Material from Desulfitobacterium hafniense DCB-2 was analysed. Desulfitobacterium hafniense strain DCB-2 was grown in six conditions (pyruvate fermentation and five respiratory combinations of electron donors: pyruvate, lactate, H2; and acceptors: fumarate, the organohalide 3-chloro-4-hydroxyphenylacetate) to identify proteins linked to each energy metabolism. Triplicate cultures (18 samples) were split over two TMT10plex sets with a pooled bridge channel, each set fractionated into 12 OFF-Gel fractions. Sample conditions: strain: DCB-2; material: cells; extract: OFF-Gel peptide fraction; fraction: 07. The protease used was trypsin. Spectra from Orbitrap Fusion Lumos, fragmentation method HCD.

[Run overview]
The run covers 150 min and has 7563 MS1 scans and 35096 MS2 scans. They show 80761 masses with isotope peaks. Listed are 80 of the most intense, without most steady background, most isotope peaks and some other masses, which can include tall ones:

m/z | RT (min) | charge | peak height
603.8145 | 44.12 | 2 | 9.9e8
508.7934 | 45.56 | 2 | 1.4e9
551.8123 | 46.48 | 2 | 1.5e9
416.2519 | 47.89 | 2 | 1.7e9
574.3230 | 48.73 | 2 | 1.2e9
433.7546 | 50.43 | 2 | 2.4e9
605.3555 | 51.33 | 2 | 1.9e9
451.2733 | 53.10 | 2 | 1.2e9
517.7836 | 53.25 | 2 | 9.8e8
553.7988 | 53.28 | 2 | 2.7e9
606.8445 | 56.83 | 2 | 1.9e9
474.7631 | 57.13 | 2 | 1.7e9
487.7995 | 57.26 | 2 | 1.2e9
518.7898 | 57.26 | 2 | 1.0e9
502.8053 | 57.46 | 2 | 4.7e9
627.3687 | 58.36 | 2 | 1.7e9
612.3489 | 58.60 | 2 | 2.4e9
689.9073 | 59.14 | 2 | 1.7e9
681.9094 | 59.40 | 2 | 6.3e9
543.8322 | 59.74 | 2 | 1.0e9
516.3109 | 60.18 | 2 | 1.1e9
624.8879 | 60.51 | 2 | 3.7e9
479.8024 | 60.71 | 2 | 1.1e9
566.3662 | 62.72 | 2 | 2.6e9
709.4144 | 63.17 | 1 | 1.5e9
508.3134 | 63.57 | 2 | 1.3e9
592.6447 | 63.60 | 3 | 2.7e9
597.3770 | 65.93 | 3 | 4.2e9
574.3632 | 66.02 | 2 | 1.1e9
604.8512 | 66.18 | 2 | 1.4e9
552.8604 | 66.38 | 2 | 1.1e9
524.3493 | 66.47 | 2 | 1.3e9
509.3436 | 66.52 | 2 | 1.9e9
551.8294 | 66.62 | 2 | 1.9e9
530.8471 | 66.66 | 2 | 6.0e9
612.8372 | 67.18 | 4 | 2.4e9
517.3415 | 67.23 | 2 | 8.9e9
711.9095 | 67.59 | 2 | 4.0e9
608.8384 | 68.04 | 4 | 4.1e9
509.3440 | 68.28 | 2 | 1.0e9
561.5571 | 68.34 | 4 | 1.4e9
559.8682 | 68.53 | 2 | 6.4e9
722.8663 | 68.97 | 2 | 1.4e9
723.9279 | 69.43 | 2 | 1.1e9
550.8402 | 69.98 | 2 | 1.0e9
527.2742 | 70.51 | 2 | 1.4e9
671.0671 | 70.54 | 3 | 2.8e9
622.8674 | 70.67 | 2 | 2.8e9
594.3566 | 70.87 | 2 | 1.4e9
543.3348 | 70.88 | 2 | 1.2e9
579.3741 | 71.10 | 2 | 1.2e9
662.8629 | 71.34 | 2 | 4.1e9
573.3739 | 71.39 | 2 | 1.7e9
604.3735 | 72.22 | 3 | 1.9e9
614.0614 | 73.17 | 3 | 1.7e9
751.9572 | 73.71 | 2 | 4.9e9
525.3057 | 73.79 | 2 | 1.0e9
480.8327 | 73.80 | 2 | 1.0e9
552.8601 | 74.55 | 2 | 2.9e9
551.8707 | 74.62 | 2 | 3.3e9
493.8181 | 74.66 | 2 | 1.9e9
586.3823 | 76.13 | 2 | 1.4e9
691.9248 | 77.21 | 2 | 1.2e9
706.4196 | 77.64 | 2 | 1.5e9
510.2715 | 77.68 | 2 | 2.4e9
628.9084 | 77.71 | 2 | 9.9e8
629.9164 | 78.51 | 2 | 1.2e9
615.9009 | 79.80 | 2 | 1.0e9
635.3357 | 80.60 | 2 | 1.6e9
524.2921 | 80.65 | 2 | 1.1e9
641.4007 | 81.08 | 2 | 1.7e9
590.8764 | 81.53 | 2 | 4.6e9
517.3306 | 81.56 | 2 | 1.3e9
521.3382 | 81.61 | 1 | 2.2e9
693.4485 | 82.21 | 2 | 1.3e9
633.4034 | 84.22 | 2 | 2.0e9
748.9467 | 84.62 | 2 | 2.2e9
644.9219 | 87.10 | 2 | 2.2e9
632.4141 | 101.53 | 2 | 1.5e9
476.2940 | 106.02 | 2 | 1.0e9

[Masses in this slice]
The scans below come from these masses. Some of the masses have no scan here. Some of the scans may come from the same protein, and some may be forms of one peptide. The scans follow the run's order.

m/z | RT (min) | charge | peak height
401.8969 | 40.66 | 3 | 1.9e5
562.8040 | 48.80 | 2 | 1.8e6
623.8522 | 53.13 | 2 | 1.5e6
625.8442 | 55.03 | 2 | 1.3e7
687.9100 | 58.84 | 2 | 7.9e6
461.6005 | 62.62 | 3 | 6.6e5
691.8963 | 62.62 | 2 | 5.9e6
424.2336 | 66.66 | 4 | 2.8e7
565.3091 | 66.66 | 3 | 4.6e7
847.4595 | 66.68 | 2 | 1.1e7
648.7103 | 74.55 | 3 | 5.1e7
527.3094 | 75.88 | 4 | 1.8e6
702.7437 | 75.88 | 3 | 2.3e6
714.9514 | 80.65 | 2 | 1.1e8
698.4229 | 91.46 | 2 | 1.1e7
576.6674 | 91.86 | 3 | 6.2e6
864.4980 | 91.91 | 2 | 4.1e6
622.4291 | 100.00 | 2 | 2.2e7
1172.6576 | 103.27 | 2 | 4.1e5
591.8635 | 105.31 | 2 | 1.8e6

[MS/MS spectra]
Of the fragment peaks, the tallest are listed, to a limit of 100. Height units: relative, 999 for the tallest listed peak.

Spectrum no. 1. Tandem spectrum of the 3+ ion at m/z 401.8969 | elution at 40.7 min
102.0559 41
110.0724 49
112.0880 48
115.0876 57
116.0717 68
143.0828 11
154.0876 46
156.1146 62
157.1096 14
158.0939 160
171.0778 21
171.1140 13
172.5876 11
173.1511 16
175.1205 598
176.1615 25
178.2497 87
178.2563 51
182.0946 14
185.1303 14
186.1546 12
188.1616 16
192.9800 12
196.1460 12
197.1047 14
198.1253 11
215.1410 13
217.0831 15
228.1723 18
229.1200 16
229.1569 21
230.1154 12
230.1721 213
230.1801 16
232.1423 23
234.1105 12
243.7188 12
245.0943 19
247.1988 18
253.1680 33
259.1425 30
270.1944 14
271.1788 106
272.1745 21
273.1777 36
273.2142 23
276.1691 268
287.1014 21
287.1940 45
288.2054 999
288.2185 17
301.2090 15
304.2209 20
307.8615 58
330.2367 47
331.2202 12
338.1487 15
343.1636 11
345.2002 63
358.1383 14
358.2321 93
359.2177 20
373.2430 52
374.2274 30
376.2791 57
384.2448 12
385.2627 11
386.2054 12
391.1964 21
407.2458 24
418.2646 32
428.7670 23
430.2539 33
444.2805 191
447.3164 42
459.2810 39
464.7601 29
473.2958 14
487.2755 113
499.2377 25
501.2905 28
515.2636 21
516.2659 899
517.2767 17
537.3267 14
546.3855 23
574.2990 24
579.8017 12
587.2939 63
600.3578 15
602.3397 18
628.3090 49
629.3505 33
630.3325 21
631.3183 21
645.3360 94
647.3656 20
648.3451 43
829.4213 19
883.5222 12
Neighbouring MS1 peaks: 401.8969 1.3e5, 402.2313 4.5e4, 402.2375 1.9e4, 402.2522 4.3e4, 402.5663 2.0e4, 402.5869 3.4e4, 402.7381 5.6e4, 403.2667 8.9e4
Best hit: (tmt)-QELGRDTR (prob. 0.98)
Source protein: Type III pantothenate kinase (coaX, B8FZE5)
Fragment matches: 175.1205: y1, 276.1691: y2, 391.1964: y3, 358.2321: b1, 487.2755: b2, 600.3578: b3, 407.2458: b5^2, 464.7601: b6^2, 157.1096: y1-18, 158.0939: y1-17, 259.1425: y2-17, 587.2939: y5-17, 829.4213: y7-17, 330.2367: a1, 459.2810: a2, 602.3397: precursor^2, 102.0559: imm(E), 112.0880: imm(R-17), 230.1721: cleaved tag

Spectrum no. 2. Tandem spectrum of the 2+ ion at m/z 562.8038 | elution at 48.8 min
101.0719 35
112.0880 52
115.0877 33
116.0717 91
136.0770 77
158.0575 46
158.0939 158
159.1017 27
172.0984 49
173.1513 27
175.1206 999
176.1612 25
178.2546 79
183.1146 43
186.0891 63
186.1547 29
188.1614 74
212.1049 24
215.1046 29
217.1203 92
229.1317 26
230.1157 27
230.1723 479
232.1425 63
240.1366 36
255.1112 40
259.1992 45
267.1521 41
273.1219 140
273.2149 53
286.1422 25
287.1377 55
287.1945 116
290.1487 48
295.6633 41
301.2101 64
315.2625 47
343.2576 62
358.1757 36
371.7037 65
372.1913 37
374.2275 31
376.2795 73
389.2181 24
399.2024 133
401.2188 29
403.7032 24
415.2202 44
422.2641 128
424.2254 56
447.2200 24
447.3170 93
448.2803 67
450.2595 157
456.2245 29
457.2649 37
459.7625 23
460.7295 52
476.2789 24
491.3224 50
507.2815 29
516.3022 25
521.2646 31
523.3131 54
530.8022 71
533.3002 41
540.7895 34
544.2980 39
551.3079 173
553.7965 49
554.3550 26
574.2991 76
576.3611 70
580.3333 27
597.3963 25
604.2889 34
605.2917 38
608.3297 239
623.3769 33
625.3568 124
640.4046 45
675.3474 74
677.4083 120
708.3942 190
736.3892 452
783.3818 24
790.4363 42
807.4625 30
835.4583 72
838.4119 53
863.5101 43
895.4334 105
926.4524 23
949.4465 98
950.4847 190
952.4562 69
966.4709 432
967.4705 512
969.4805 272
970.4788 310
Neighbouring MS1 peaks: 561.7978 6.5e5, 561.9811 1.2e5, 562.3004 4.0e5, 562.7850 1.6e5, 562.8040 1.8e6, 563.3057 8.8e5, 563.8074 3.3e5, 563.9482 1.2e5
Best hit: (tmt)-GYTGQVDR (prob. 0.99)
Source protein: Type III pantothenate kinase (coaX, B8FZE5)
Fragment matches: 175.1206: y1, 290.1487: y2, 389.2181: y3, 574.2991: y5, 675.3474: y6, 838.4119: y7, 287.1945: b1, 450.2595: b2, 551.3079: b3, 608.3297: b4, 736.3892: b5, 835.4583: b6, 950.4847: b7, 158.0939: y1-17, 273.1219: y2-17, 372.1913: y3-17, 533.3002: b3-18, 259.1992: a1, 422.2641: a2, 523.3131: a3, 580.3333: a4, 708.3942: a5, 807.4625: a6, 553.7965: precursor-18^2, 287.1377: TGQ internal, 101.0719: imm(Q), 112.0880: imm(R-17), 136.0770: imm(Y), 230.1723: cleaved tag

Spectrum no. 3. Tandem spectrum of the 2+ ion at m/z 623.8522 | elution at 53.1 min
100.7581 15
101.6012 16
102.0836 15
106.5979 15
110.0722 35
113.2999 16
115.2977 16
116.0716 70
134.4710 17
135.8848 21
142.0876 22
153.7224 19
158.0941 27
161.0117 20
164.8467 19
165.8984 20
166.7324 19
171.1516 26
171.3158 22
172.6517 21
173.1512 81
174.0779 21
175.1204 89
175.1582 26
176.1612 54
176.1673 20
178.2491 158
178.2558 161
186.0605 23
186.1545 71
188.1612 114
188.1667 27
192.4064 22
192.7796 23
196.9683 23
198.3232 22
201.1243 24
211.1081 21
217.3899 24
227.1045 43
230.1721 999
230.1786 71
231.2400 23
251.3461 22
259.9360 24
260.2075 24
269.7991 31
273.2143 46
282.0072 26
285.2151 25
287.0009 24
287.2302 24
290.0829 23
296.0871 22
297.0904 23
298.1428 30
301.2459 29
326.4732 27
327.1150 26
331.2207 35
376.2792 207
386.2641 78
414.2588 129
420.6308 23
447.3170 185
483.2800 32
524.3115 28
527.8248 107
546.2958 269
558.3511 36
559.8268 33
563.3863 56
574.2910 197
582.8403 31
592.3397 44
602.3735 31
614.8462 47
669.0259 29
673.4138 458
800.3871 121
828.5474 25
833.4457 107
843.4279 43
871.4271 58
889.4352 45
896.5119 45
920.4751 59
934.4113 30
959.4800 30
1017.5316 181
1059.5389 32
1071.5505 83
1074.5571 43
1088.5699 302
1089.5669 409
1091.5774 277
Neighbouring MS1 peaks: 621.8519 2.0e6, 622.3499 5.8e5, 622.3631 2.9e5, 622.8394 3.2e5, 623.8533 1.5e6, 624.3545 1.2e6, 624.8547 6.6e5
Best hit: (tmt)-PSC(cam)PEAK(tmt) (prob. 0.95)
Source protein: Molecular chaperone Hsp90 (Dhaf_2350, B8FTE7)
Fragment matches: 376.2792: y1, 447.3170: y2, 673.4138: y4, 833.4457: y5, 920.4751: y6, 414.2588: b2, 574.2910: b3, 800.3871: b5, 871.4271: b6, 558.3511: y3-18, 386.2641: a2, 546.2958: a3, 843.4279: a6, 614.8462: precursor-18^2, 298.1428: PEA internal, 230.1721: cleaved tag

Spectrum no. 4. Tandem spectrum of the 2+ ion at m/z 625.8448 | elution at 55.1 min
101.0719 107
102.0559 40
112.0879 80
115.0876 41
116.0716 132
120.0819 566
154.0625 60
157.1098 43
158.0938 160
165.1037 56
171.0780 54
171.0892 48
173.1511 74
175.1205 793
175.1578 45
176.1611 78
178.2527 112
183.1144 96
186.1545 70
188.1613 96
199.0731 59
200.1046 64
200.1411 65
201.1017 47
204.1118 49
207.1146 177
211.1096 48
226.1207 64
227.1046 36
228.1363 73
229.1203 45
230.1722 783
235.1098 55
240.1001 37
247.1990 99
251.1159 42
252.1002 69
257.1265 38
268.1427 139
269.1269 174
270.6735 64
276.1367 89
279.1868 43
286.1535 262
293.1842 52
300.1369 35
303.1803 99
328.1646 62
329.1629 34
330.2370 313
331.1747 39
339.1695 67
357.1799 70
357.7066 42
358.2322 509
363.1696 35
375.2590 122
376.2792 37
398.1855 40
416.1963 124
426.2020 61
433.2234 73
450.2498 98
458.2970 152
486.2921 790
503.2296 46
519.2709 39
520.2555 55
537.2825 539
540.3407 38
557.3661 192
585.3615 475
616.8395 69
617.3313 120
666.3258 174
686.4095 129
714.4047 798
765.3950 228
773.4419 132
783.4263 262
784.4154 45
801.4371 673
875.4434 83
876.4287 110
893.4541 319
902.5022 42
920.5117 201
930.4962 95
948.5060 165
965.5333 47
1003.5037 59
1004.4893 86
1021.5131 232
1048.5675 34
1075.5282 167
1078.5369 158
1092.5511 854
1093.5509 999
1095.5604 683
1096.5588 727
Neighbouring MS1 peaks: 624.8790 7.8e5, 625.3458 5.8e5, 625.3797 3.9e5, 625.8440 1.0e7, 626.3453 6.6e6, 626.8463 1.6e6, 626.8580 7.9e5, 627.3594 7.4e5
Best hit: (tmt)-QQVESFQR (prob. 0.99)
Source protein: Alanine racemase (Dhaf_4842, B8FZ85)
Fragment matches: 175.1205: y1, 303.1803: y2, 450.2498: y3, 537.2825: y4, 666.3258: y5, 765.3950: y6, 893.4541: y7, 358.2322: b1, 486.2921: b2, 585.3615: b3, 714.4047: b4, 801.4371: b5, 948.5060: b6, 157.1098: y1-18, 158.0938: y1-17, 286.1535: y2-17, 433.2234: y3-17, 519.2709: y4-18, 520.2555: y4-17, 875.4434: y7-18, 876.4287: y7-17, 783.4263: b5-18, 784.4154: b5-17, 930.4962: b6-18, 330.2370: a1, 458.2970: a2, 557.3661: a3, 686.4095: a4, 773.4419: a5, 920.5117: a6, 616.8395: precursor-18^2, 617.3313: precursor-17^2, 200.1411: QV-28 internal, 207.1146: SF-28 internal, 211.1096: VE-18 internal, 228.1363: QV internal, 229.1203: VE internal, 235.1098: SF internal, 276.1367: FQ internal, 339.1695: QVE-18 internal, 357.1799: QVE internal, 363.1696: SFQ internal, 101.0719: imm(Q), 102.0559: imm(E), 112.0879: imm(R-17), 120.0819: imm(F), 230.1722: cleaved tag

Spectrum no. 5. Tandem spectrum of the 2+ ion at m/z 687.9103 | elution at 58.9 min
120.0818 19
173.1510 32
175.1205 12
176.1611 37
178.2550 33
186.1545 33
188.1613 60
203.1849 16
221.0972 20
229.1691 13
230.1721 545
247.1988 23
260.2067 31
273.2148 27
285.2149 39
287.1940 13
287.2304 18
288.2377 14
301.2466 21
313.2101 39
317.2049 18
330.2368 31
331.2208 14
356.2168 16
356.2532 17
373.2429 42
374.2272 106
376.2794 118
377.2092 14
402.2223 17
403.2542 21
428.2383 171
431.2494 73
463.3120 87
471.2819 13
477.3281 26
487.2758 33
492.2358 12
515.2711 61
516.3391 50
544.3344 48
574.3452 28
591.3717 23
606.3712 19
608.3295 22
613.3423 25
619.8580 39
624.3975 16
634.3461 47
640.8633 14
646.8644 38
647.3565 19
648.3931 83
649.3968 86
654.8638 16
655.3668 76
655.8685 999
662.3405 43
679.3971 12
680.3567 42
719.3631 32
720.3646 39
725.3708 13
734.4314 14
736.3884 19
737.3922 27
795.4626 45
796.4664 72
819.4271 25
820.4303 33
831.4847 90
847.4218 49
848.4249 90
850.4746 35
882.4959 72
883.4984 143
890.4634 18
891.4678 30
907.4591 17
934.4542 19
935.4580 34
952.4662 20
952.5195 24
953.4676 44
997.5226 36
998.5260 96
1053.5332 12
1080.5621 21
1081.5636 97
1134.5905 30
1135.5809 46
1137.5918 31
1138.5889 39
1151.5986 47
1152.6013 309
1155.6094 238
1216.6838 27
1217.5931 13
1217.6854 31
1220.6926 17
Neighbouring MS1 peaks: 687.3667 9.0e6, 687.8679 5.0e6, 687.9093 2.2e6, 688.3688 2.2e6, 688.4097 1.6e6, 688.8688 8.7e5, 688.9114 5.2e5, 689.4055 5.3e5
Best hit: (tmt)-SNLPQETK(tmt) (prob. 0.90)
Source protein: Uncharacterized protein (Dhaf_4665, B8FXR1)
Fragment matches: 376.2794: y1, 477.3281: y2, 606.3712: y3, 734.4314: y4, 831.4847: y5, 317.2049: b1, 431.2494: b2, 544.3344: b3, 403.2542: a2, 516.3391: a3, 679.3971: precursor-17^2, 230.1721: cleaved tag
Probable co-eluting peptide: (tmt)-M(ox)DSFGQSK(tmt) (2+, m/z 687.37): 463.3120: y2, 492.2358: b2, 591.3717: y3, 648.3931: y4, 795.4626: y5, 882.4959: y6, 997.5226: y7

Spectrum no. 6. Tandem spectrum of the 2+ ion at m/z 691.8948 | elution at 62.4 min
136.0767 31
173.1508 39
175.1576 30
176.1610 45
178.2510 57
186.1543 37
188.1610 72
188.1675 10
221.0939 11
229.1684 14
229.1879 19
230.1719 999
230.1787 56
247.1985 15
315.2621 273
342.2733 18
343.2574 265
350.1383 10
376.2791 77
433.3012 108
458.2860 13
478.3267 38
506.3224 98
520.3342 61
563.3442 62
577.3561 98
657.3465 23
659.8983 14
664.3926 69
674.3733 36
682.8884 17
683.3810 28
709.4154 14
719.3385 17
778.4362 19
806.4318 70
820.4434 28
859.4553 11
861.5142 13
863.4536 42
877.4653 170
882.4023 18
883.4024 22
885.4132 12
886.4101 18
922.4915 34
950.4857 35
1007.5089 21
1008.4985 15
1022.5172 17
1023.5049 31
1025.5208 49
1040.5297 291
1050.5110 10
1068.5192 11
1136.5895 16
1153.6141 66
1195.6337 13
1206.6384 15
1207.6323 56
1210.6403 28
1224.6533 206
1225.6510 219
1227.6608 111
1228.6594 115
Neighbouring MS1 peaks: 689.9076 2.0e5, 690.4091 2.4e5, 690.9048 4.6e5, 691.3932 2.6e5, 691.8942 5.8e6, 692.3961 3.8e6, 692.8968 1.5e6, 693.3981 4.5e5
Best hit: (tmt)-IYGENGSGK(tmt) (prob. 0.99)
Source protein: ATPase AAA-type core domain-containing protein (Dhaf_4680, B8FXS6)
Fragment matches: 376.2791: y1, 433.3012: y2, 520.3342: y3, 577.3561: y4, 820.4434: y6, 877.4653: y7, 1040.5297: y8, 343.2574: b1, 506.3224: b2, 563.3442: b3, 806.4318: b5, 863.4536: b6, 950.4857: b7, 1007.5089: b8, 859.4553: y7-18, 1022.5172: y8-18, 1023.5049: y8-17, 674.3733: b4-18, 315.2621: a1, 478.3267: a2, 778.4362: a5, 922.4915: a7, 682.8884: precursor-18^2, 683.3810: precursor-17^2, 221.0939: YG internal, 350.1383: YGE internal, 136.0767: imm(Y), 230.1719: cleaved tag

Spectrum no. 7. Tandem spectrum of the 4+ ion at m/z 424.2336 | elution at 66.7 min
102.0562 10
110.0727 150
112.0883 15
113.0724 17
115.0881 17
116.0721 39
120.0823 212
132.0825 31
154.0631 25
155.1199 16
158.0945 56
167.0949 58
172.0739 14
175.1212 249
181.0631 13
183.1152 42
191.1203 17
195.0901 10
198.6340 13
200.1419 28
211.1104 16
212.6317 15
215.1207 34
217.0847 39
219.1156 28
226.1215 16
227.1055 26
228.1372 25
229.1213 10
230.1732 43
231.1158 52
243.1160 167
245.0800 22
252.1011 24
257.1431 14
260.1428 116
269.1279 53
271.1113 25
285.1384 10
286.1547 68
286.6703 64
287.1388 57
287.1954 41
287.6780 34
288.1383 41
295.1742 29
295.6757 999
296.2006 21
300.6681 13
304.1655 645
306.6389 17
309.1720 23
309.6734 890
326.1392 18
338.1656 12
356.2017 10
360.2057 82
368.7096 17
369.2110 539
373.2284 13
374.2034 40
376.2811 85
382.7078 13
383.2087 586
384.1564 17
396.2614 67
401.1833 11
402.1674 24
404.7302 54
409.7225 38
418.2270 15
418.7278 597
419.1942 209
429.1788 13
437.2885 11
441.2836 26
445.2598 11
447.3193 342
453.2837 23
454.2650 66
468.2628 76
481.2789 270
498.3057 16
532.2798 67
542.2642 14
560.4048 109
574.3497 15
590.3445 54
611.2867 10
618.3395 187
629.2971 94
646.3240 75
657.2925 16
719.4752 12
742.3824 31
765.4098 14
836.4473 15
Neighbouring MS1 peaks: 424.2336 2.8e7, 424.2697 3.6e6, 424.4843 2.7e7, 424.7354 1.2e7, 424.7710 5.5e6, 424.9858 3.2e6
Best hit: (tmt)-GHGHFAVLNLDER (prob. 0.99)
Source protein: Xanthine dehydrogenase (Dhaf_3138, B8G0A0)
Fragment matches: 175.1212: y1, 304.1655: y2, 419.1942: y3, 532.2798: y4, 646.3240: y5, 287.1954: b1, 212.6317: b2^2, 481.2789: b3, 618.3395: b4, 309.6734: b4^2, 765.4098: b5, 383.2087: b5^2, 836.4473: b6, 418.7278: b6^2, 468.2628: b7^2, 158.0945: y1-17, 286.1547: y2-18, 287.1388: y2-17, 401.1833: y3-18, 402.1674: y3-17, 629.2971: y5-17, 742.3824: y6-17, 300.6681: b4-18^2, 374.2034: b5-18^2, 409.7225: b6-18^2, 396.2614: a2, 453.2837: a3, 590.3445: a4, 167.0949: HG-28 internal, 191.1203: FA-28 internal, 195.0901: HG internal, 200.1419: LN-28 internal, 217.0847: DE-28 internal, 219.1156: FA internal, 228.1372: LN internal, 229.1213: LD internal, 245.0800: DE internal, 257.1431: HF-28 internal, 285.1384: HF internal, 102.0562: imm(E), 110.0727: imm(H), 112.0883: imm(R-17), 120.0823: imm(F), 230.1732: cleaved tag

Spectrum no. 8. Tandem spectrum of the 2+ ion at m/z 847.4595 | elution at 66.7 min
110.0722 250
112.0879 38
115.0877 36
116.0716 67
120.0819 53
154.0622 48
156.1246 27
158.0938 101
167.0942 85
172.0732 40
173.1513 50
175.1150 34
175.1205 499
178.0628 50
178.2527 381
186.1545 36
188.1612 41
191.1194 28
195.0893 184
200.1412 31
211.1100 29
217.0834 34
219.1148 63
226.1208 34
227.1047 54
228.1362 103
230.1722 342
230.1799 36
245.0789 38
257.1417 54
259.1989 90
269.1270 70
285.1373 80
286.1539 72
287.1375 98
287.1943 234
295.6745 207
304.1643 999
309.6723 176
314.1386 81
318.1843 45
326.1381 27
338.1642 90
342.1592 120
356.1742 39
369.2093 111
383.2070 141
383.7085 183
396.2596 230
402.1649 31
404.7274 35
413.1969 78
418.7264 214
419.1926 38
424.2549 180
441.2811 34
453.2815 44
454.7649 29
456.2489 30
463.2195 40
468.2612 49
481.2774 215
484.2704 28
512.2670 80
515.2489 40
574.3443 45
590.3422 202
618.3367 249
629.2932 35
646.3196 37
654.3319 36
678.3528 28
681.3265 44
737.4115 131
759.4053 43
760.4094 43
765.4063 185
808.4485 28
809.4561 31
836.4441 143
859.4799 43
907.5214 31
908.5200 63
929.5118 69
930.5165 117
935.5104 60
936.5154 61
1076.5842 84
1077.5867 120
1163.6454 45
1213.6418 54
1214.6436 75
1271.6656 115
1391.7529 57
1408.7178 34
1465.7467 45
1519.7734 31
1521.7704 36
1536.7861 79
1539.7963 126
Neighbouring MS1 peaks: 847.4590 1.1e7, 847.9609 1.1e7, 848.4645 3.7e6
Same neutral mass as scan 7, at another charge and at about the same time. Recurring here: scan 7's b5, b6, b6^2, b7^2, y1, y2, y3 and y5.
Best hit: (tmt)-GHGHFAVLNLDER (prob. 0.99)
Source protein: Xanthine dehydrogenase (Dhaf_3138, B8G0A0)
Fragment matches: 175.1205: y1, 304.1643: y2, 419.1926: y3, 646.3196: y5, 759.4053: y6, 929.5118: y8, 1076.5842: y9, 1213.6418: y10, 287.1943: b1, 424.2549: b2, 481.2774: b3, 618.3367: b4, 765.4063: b5, 836.4441: b6, 418.7264: b6^2, 935.5104: b7, 468.2612: b7^2, 760.4094: b12^2, 158.0938: y1-17, 286.1539: y2-18, 287.1375: y2-17, 402.1649: y3-17, 515.2489: y4-17, 629.2932: y5-17, 259.1989: a1, 396.2596: a2, 453.2815: a3, 590.3422: a4, 737.4115: a5, 808.4485: a6, 907.5214: a7, 167.0942: HG-28 internal, 191.1194: FA-28 internal, 195.0893: HG internal, 200.1412: LN-28 internal, 217.0834: DE-28 internal, 219.1148: FA internal, 228.1362: LN internal, 245.0789: DE internal, 257.1417: HF-28 internal, 285.1373: HF internal, 318.1843: FAV internal, 342.1592: GHF internal, 356.1742: HFA internal, 413.1969: GHFA internal, 456.2489: LNLD internal, 110.0722: imm(H), 112.0879: imm(R-17), 120.0819: imm(F), 230.1722: cleaved tag, 936.5154: b7 isotope, 1214.6436: y10 isotope

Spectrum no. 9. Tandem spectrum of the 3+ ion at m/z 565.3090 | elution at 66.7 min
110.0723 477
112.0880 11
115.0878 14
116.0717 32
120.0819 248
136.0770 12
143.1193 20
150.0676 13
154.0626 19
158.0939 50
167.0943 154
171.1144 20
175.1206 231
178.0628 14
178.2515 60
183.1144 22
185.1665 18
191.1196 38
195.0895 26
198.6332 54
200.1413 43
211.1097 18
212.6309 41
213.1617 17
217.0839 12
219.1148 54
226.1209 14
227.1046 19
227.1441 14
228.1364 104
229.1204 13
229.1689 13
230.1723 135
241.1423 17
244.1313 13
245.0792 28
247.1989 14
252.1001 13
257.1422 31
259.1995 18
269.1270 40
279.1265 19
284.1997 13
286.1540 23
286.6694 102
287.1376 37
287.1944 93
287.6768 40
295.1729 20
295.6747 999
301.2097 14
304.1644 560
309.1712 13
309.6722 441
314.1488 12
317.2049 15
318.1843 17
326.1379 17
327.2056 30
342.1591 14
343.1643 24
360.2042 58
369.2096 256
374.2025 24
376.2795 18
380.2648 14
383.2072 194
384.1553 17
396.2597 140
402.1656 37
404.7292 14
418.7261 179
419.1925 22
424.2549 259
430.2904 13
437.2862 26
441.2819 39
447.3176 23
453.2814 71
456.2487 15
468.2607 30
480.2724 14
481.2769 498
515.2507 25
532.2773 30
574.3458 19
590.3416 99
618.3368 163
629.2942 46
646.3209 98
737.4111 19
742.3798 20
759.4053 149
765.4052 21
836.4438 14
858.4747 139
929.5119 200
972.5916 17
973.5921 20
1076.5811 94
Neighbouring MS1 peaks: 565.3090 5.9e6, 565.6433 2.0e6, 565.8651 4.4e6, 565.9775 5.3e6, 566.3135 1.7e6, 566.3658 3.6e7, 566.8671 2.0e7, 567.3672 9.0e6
The same neutral mass as scan 7, in a different charge state and at about the same time. Shared peaks include that scan's b6, b6^2, b7^2, y1, y2, y3, y4 and y5.
Best hit: (tmt)-GHGHFAVLNLDER (prob. 0.99)
Source protein: Xanthine dehydrogenase (Dhaf_3138, B8G0A0)
Fragment matches: 175.1206: y1, 304.1644: y2, 419.1925: y3, 532.2773: y4, 646.3209: y5, 759.4053: y6, 858.4747: y7, 929.5119: y8, 1076.5811: y9, 287.1944: b1, 424.2549: b2, 212.6309: b2^2, 481.2769: b3, 241.1423: b3^2, 618.3368: b4, 309.6722: b4^2, 765.4052: b5, 383.2072: b5^2, 836.4438: b6, 418.7261: b6^2, 468.2607: b7^2, 158.0939: y1-17, 286.1540: y2-18, 287.1376: y2-17, 402.1656: y3-17, 515.2507: y4-17, 629.2942: y5-17, 742.3798: y6-17, 374.2025: b5-18^2, 259.1995: a1, 396.2597: a2, 453.2814: a3, 590.3416: a4, 737.4111: a5, 143.1193: AV-28 internal, 167.0943: HG-28 internal, 171.1144: AV internal, 185.1665: VL-28 internal, 191.1196: FA-28 internal, 195.0895: HG internal, 200.1413: LN-28 internal, 213.1617: VL internal, 217.0839: DE-28 internal, 219.1148: FA internal, 228.1364: LN internal, 229.1204: LD internal, 245.0792: DE internal, 284.1997: AVL internal, 318.1843: FAV internal, 327.2056: VLN internal, 342.1591: GHF internal, 343.1643: NLD internal, 456.2487: LNLD internal, 110.0723: imm(H), 112.0880: imm(R-17), 120.0819: imm(F), 230.1723: cleaved tag

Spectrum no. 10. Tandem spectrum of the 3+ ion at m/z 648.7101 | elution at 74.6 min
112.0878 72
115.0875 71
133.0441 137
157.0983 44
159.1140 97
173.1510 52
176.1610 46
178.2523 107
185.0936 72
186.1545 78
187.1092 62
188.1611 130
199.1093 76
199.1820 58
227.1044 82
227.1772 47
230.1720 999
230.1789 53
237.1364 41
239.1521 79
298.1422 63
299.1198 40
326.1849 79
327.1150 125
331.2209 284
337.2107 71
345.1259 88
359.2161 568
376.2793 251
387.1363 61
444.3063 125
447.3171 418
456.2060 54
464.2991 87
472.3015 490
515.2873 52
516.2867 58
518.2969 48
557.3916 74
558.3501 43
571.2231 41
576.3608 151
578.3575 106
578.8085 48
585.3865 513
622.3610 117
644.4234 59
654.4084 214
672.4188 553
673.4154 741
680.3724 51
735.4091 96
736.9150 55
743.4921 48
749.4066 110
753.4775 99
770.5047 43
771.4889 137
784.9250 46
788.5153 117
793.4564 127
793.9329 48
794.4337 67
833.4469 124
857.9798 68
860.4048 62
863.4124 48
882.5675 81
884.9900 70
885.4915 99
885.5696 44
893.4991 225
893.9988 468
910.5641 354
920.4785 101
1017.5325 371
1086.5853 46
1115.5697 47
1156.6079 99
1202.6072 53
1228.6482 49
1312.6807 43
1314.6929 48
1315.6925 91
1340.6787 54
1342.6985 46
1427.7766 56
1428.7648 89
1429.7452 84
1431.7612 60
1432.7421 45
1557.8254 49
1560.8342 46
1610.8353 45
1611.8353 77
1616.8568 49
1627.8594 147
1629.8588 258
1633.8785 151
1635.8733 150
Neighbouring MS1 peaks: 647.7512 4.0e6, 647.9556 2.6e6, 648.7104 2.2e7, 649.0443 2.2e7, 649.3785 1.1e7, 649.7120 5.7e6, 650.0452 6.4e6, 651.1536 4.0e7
Compared with scan 3, this peptide measures about 697.42 Da heavier. Shared peaks include that scan's y1, y2, y4, y5 and y6.
Best hit: (tmt)-ELLSVRPSC(cam)PEAK(tmt) (prob. 0.99)
Source protein: Molecular chaperone Hsp90 (Dhaf_2350, B8FTE7)
Fragment matches: 376.2793: y1, 447.3171: y2, 576.3608: y3, 673.4154: y4, 337.2107: y4^2, 833.4469: y5, 920.4785: y6, 1017.5325: y7, 680.3724: y10^2, 736.9150: y11^2, 793.4564: y12^2, 359.2161: b1, 472.3015: b2, 585.3865: b3, 672.4188: b4, 771.4889: b5, 464.2991: b6^2, 749.4066: b11^2, 784.9250: b12^2, 558.3501: y3-18, 1156.6079: y8-17, 578.8085: y8-17^2, 654.4084: b4-18, 753.4775: b5-18, 910.5641: b6-17, 331.2209: a1, 444.3063: a2, 557.3916: a3, 644.4234: a4, 743.4921: a5, 157.0983: PS-28 internal, 159.1140: SV-28 internal, 185.0936: PS internal, 187.1092: SV internal, 199.1093: PE-28 internal, 199.1820: LL-28 internal, 227.1044: PE internal, 227.1772: LL internal, 298.1422: PEA internal, 327.1150: PSC(cam)-18 internal, 345.1259: PSC(cam) internal, 387.1363: C(cam)PE internal, 571.2231: PSC(cam)PE internal, 112.0878: imm(R-17), 133.0441: imm(C(cam)), 230.1720: cleaved tag

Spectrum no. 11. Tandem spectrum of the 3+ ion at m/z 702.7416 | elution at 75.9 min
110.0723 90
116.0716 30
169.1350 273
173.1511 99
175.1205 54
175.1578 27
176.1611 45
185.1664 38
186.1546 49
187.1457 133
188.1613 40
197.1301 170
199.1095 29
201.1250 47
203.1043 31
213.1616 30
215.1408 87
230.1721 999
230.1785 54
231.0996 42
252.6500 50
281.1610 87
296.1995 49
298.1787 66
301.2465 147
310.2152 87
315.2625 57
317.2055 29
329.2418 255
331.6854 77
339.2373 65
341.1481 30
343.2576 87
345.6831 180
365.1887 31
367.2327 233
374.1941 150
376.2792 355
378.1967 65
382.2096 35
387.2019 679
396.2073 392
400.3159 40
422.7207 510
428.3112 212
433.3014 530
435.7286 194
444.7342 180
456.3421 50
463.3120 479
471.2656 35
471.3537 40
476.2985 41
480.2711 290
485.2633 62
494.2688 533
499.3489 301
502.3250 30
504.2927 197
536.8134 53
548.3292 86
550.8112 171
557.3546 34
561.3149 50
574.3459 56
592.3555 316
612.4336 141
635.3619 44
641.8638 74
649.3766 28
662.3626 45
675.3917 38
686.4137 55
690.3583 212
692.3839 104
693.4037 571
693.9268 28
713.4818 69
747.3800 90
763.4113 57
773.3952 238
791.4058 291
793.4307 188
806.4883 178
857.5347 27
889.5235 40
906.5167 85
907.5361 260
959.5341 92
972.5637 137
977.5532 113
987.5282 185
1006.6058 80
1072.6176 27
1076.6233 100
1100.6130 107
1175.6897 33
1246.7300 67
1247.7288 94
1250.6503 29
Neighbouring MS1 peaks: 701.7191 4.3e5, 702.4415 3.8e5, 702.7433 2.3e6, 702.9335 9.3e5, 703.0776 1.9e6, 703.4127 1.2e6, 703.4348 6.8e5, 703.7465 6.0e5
Best hit: (tmt)-HHGETPVLVTLTESK(tmt) (prob. 0.99)
Source protein: Xanthine dehydrogenase (Dhaf_3138, B8G0A0)
Fragment matches: 376.2792: y1, 463.3120: y2, 592.3555: y3, 693.4037: y4, 806.4883: y5, 907.5361: y6, 1006.6058: y7, 367.2327: b1, 504.2927: b2, 252.6500: b2^2, 561.3149: b3, 281.1610: b3^2, 690.3583: b4, 345.6831: b4^2, 791.4058: b5, 396.2073: b5^2, 444.7342: b6^2, 987.5282: b7, 494.2688: b7^2, 1100.6130: b8, 550.8112: b8^2, 574.3459: y3-18, 675.3917: y4-18, 889.5235: y6-18, 773.3952: b5-18, 387.2019: b5-18^2, 435.7286: b6-18^2, 485.2633: b7-18^2, 641.8638: b10-18^2, 339.2373: a1, 476.2985: a2, 662.3626: a4, 763.4113: a5, 959.5341: a7, 1072.6176: a8, 169.1350: PV-28 internal, 185.1664: VL-28 internal, 187.1457: TL-28 internal, 197.1301: PV internal, 199.1095: TP internal, 201.1250: VT internal, 203.1043: ET-28 internal, 213.1616: VL internal, 215.1408: TL internal, 231.0996: ET internal, 298.1787: TPV internal, 310.2152: PVL internal, 110.0723: imm(H), 230.1721: cleaved tag

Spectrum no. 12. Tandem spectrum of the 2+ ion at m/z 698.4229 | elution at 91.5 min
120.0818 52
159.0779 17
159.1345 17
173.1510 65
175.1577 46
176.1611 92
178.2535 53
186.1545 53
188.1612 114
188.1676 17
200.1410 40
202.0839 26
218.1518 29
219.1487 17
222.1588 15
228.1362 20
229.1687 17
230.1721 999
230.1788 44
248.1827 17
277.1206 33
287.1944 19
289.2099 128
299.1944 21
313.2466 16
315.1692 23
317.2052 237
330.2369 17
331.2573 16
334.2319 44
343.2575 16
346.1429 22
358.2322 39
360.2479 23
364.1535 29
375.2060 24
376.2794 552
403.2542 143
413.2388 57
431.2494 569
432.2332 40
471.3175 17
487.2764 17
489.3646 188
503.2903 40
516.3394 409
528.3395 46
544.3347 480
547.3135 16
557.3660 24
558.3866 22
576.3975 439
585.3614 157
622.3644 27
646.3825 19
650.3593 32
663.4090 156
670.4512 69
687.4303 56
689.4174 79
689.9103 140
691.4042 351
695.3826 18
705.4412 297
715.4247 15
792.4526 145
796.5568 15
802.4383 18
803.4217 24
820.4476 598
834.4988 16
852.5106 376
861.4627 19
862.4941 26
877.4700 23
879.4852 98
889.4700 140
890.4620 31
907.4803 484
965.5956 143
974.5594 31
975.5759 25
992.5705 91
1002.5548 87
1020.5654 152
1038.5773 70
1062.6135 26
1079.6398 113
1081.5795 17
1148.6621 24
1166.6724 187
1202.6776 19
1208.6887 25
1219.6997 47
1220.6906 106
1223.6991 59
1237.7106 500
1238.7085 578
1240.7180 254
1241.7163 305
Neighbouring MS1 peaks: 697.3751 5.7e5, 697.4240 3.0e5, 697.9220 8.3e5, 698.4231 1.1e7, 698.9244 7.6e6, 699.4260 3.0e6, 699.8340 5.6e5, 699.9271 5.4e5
Best hit: (tmt)-SNLFESIK(tmt) (prob. 0.99)
Source protein: ATPase AAA-type core domain-containing protein (Dhaf_4680, B8FXS6)
Fragment matches: 376.2794: y1, 489.3646: y2, 576.3975: y3, 705.4412: y4, 852.5106: y5, 965.5956: y6, 1079.6398: y7, 317.2052: b1, 431.2494: b2, 544.3347: b3, 691.4042: b4, 820.4476: b5, 907.4803: b6, 1020.5654: b7, 558.3866: y3-18, 687.4303: y4-18, 834.4988: y5-18, 1062.6135: y7-17, 413.2388: b2-18, 802.4383: b5-18, 803.4217: b5-17, 889.4700: b6-18, 890.4620: b6-17, 1002.5548: b7-18, 289.2099: a1, 403.2542: a2, 516.3394: a3, 663.4090: a4, 792.4526: a5, 879.4852: a6, 992.5705: a7, 689.4174: precursor-18^2, 689.9103: precursor-17^2, 200.1410: NL-28 internal, 228.1362: NL internal, 277.1206: FE internal, 346.1429: FES-18 internal, 364.1535: FES internal, 375.2060: NLF internal, 120.0818: imm(F), 230.1721: cleaved tag

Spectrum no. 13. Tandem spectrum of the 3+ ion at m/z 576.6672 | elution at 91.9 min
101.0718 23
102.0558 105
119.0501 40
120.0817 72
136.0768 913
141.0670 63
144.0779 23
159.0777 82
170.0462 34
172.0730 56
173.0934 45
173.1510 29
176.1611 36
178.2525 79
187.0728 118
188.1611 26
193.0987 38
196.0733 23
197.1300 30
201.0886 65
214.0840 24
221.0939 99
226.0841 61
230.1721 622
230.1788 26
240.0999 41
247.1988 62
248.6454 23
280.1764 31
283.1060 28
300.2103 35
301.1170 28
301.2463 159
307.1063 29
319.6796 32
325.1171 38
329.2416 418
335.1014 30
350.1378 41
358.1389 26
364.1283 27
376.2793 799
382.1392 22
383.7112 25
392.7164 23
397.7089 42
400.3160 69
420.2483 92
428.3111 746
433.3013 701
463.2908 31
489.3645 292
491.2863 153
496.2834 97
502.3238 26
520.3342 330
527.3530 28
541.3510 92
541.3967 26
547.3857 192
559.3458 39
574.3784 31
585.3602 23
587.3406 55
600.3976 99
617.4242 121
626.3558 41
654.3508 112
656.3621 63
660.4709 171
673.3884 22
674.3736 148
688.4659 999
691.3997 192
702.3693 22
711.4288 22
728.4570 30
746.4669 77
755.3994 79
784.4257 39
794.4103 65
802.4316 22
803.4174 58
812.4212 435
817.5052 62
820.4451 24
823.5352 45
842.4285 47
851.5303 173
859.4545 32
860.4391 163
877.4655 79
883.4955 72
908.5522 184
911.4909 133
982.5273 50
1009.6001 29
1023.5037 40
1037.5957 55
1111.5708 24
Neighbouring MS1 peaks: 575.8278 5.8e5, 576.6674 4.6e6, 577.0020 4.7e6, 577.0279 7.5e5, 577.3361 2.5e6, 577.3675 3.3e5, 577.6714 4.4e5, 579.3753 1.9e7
Against scan 6, this peptide measures about 345.20 Da heavier. Recurring here: that scan's y1, y2, y3, y6 and y7. Moved by the same mass: scan 6's b1 to 688.4659 (b4 here), b2 to 851.5303 (b5 here), b3 to 908.5522 (b6 here).
Best hit: (tmt)-VVFIYGENGSGK(tmt) (prob. 0.99)
Source protein: ATPase AAA-type core domain-containing protein (Dhaf_4680, B8FXS6)
Fragment matches: 376.2793: y1, 433.3013: y2, 520.3342: y3, 691.3997: y5, 820.4451: y6, 877.4655: y7, 329.2416: b1, 428.3111: b2, 688.4659: b4, 851.5303: b5, 908.5522: b6, 1037.5957: b7, 502.3238: y3-18, 559.3458: y4-18, 280.1764: y4-18^2, 673.3884: y5-18, 674.3736: y5-17, 802.4316: y6-18, 803.4174: y6-17, 859.4545: y7-18, 860.4391: y7-17, 1023.5037: y8-17, 301.2463: a1, 400.3160: a2, 547.3857: a3, 660.4709: a4, 823.5352: a5, 1009.6001: a7, 144.0779: NG-28 internal, 159.0777: GE-28 internal, 172.0730: NG internal, 187.0728: GE internal, 193.0987: YG-28 internal, 221.0939: YG internal, 283.1060: GEN-18 internal, 301.1170: GEN internal, 350.1378: YGE internal, 358.1389: GENG internal, 102.0558: imm(E), 120.0817: imm(F), 136.0768: imm(Y), 230.1721: cleaved tag

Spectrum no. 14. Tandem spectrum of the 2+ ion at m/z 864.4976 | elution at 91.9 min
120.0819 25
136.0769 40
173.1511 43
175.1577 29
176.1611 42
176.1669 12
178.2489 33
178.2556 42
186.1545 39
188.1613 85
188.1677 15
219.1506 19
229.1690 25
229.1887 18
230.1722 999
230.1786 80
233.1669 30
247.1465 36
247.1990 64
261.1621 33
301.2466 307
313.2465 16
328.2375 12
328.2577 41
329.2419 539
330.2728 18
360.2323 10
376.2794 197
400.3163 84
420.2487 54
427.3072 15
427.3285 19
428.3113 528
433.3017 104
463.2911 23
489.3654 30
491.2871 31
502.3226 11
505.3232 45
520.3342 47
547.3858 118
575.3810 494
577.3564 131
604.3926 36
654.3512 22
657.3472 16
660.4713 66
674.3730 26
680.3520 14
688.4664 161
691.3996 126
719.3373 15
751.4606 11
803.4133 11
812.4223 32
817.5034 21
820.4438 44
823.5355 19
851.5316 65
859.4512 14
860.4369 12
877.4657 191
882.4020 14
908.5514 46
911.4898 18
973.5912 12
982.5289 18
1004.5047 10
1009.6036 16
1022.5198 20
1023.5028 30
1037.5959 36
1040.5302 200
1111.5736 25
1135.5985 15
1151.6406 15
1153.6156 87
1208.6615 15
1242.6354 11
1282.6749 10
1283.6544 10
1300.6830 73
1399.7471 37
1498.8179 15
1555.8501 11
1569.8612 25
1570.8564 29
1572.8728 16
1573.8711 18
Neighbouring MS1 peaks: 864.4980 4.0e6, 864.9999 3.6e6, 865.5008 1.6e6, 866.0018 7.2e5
Same neutral mass as scan 13, at another charge and at about the same time. Recurring here: scan 13's b6, b7, y1, y2, y3, y5, y6 and y7.
Best hit: (tmt)-VVFIYGENGSGK(tmt) (prob. 0.99)
Source protein: ATPase AAA-type core domain-containing protein (Dhaf_4680, B8FXS6)
Fragment matches: 376.2794: y1, 433.3017: y2, 520.3342: y3, 577.3564: y4, 691.3996: y5, 820.4438: y6, 877.4657: y7, 1040.5302: y8, 1153.6156: y9, 1300.6830: y10, 1399.7471: y11, 329.2419: b1, 428.3113: b2, 575.3810: b3, 688.4664: b4, 851.5316: b5, 908.5514: b6, 1037.5959: b7, 1151.6406: b8, 1208.6615: b9, 502.3226: y3-18, 674.3730: y5-17, 803.4133: y6-17, 859.4512: y7-18, 860.4369: y7-17, 1022.5198: y8-18, 1023.5028: y8-17, 1135.5985: y9-18, 1282.6749: y10-18, 1283.6544: y10-17, 301.2466: a1, 400.3163: a2, 547.3858: a3, 660.4713: a4, 823.5355: a5, 1009.6036: a7, 219.1506: VF-28 internal, 233.1669: FI-28 internal, 247.1465: VF internal, 261.1621: FI internal, 360.2323: VFI internal, 120.0819: imm(F), 136.0769: imm(Y), 230.1722: cleaved tag

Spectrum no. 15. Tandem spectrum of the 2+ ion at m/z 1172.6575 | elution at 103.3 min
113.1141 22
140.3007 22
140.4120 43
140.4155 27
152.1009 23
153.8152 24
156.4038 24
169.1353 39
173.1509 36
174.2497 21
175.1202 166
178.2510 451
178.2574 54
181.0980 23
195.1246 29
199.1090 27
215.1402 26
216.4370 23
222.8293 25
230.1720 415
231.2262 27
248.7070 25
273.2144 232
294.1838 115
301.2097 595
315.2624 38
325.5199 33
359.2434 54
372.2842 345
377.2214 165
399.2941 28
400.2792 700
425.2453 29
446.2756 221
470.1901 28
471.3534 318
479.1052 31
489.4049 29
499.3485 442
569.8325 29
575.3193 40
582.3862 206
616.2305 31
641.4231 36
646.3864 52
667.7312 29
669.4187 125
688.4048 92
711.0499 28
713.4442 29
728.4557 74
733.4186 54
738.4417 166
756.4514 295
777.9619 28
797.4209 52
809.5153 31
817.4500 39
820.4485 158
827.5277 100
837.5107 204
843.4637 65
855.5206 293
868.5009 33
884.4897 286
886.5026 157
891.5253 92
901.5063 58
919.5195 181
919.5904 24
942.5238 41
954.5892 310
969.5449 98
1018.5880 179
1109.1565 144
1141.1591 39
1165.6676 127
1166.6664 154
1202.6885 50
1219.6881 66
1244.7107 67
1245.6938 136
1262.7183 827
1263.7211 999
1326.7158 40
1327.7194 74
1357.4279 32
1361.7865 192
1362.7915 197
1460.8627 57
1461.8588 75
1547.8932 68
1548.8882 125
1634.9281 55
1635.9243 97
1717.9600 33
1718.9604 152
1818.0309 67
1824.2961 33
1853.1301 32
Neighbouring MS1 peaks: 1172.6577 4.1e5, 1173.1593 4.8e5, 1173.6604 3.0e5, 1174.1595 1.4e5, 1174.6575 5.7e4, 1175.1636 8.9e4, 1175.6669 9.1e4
Best hit: (tmt)-AVVM(ox)SSVVPPVM(ox)PTLESLAR (prob. 0.99)
Source protein: Type III pantothenate kinase (coaX, B8FZE5)
Fragment matches: 175.1202: y1, 359.2434: y3, 446.2756: y4, 575.3193: y5, 688.4048: y6, 886.5026: y8, 1326.7158: y12, 301.2097: b1, 400.2792: b2, 499.3485: b3, 646.3864: b4, 733.4186: b5, 820.4485: b6, 919.5195: b7, 1018.5880: b8, 868.5009: y8-18, 969.5449: y9-64, 1165.6676: y11-64, 1262.7183: y12-64, 1361.7865: y13-64, 1460.8627: y14-64, 1547.8932: y15-64, 1634.9281: y16-64, 582.3862: b4-64, 669.4187: b5-64, 756.4514: b6-64, 855.5206: b7-64, 901.5063: b7-18, 954.5892: b8-64, 273.2144: a1, 372.2842: a2, 471.3534: a3, 891.5253: a7, 294.1838: VPP internal, 230.1720: cleaved tag, 1166.6664: y11-64 isotope, 1263.7211: y12-64 isotope, 1362.7915: y13-64 isotope, 1461.8588: y14-64 isotope, 1548.8882: y15-64 isotope, 1635.9243: y16-64 isotope

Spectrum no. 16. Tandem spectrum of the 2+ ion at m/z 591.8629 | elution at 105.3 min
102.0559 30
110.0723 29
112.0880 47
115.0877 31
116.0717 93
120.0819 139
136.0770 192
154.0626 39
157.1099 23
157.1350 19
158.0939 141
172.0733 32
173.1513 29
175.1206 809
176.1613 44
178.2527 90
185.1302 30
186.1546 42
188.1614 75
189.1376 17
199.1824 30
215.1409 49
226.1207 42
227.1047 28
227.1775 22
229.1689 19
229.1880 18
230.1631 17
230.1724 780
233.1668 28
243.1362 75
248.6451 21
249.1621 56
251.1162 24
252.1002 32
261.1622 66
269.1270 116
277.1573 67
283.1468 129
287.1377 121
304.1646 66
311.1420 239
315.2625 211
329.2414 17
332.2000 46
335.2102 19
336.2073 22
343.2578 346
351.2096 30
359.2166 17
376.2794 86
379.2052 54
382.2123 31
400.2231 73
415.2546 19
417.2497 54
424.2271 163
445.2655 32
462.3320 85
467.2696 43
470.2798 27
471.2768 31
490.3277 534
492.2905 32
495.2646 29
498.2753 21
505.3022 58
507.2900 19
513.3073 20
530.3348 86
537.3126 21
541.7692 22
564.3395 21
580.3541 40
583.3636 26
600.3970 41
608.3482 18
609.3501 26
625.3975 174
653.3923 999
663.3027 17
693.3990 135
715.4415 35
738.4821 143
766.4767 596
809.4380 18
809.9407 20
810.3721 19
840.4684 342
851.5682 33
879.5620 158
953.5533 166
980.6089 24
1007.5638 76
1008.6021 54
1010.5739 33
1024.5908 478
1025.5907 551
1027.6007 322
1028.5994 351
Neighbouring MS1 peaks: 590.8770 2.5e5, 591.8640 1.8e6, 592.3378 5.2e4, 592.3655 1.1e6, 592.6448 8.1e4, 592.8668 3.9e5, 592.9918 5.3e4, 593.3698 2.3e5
Best hit: (tmt)-LFYIIER (prob. 0.99)
Source protein: Uncharacterized protein (Dhaf_4665, B8FXR1)
Fragment matches: 175.1206: y1, 304.1646: y2, 417.2497: y3, 530.3348: y4, 693.3990: y5, 840.4684: y6, 343.2578: b1, 490.3277: b2, 653.3923: b3, 766.4767: b4, 879.5620: b5, 1008.6021: b6, 157.1099: y1-18, 158.0939: y1-17, 287.1377: y2-17, 400.2231: y3-17, 513.3073: y4-17, 315.2625: a1, 462.3320: a2, 625.3975: a3, 738.4821: a4, 851.5682: a5, 980.6089: a6, 199.1824: II-28 internal, 215.1409: IE-28 internal, 227.1775: II internal, 243.1362: IE internal, 249.1621: YI-28 internal, 277.1573: YI internal, 283.1468: FY-28 internal, 311.1420: FY internal, 424.2271: FYI internal, 537.3126: FYII internal, 102.0559: imm(E), 112.0880: imm(R-17), 120.0819: imm(F), 136.0770: imm(Y), 230.1724: cleaved tag

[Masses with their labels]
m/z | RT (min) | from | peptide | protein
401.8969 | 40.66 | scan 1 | (tmt)-QELGRDTR | coaX
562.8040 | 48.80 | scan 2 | (tmt)-GYTGQVDR | coaX
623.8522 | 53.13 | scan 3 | (tmt)-PSC(cam)PEAK(tmt) | Molecular chaperone Hsp90 (B8FTE7)
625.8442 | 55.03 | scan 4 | (tmt)-QQVESFQR | Alanine racemase (B8FZ85)
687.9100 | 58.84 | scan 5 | (tmt)-SNLPQETK(tmt) | Uncharacterized protein (B8FXR1)
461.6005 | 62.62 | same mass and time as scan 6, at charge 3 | (tmt)-IYGENGSGK(tmt) | ATPase AAA-type core domain-containing protein (B8FXS6)
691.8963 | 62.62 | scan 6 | (tmt)-IYGENGSGK(tmt) | ATPase AAA-type core domain-containing protein (B8FXS6)
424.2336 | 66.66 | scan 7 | (tmt)-GHGHFAVLNLDER | Xanthine dehydrogenase (B8G0A0)
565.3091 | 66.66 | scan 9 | (tmt)-GHGHFAVLNLDER | Xanthine dehydrogenase (B8G0A0)
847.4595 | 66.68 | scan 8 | (tmt)-GHGHFAVLNLDER | Xanthine dehydrogenase (B8G0A0)
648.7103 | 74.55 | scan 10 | (tmt)-ELLSVRPSC(cam)PEAK(tmt) | Molecular chaperone Hsp90 (B8FTE7)
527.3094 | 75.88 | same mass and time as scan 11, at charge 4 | (tmt)-HHGETPVLVTLTESK(tmt) | Xanthine dehydrogenase (B8G0A0)
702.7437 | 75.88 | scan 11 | (tmt)-HHGETPVLVTLTESK(tmt) | Xanthine dehydrogenase (B8G0A0)
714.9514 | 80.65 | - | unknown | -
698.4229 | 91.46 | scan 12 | (tmt)-SNLFESIK(tmt) | ATPase AAA-type core domain-containing protein (B8FXS6)
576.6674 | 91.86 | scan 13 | (tmt)-VVFIYGENGSGK(tmt) | ATPase AAA-type core domain-containing protein (B8FXS6)
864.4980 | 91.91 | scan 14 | (tmt)-VVFIYGENGSGK(tmt) | ATPase AAA-type core domain-containing protein (B8FXS6)
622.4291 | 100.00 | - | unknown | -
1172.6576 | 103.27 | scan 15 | (tmt)-AVVM(ox)SSVVPPVM(ox)PTLESLAR | coaX
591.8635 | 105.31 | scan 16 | (tmt)-LFYIIER | Uncharacterized protein (B8FXR1)

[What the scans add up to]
- Scans 1, 2 and 15: 3 peptides of Type III pantothenate kinase (coaX, B8FZE5). These scans cover residues 59-78, 195-202 and 209-216 of its 258 residues.
- Scans 3 and 10: 2 peptides of Molecular chaperone Hsp90 (Dhaf_2350, B8FTE7). These scans cover residues 15-27 of its 118 residues.
- Scans 5 and 16: 2 peptides of Uncharacterized protein (Dhaf_4665, B8FXR1). These scans cover residues 117-124 and 195-201 of its 233 residues.
- Scans 6, 12, 13 and 14: 3 peptides of ATPase AAA-type core domain-containing protein (Dhaf_4680, B8FXS6). These scans cover residues 30-41 and 72-79 of its 458 residues.
- Scans 7, 8, 9 and 11: 2 peptides of Xanthine dehydrogenase (Dhaf_3138, B8G0A0). These scans cover residues 123-137 and 175-187 of its 398 residues.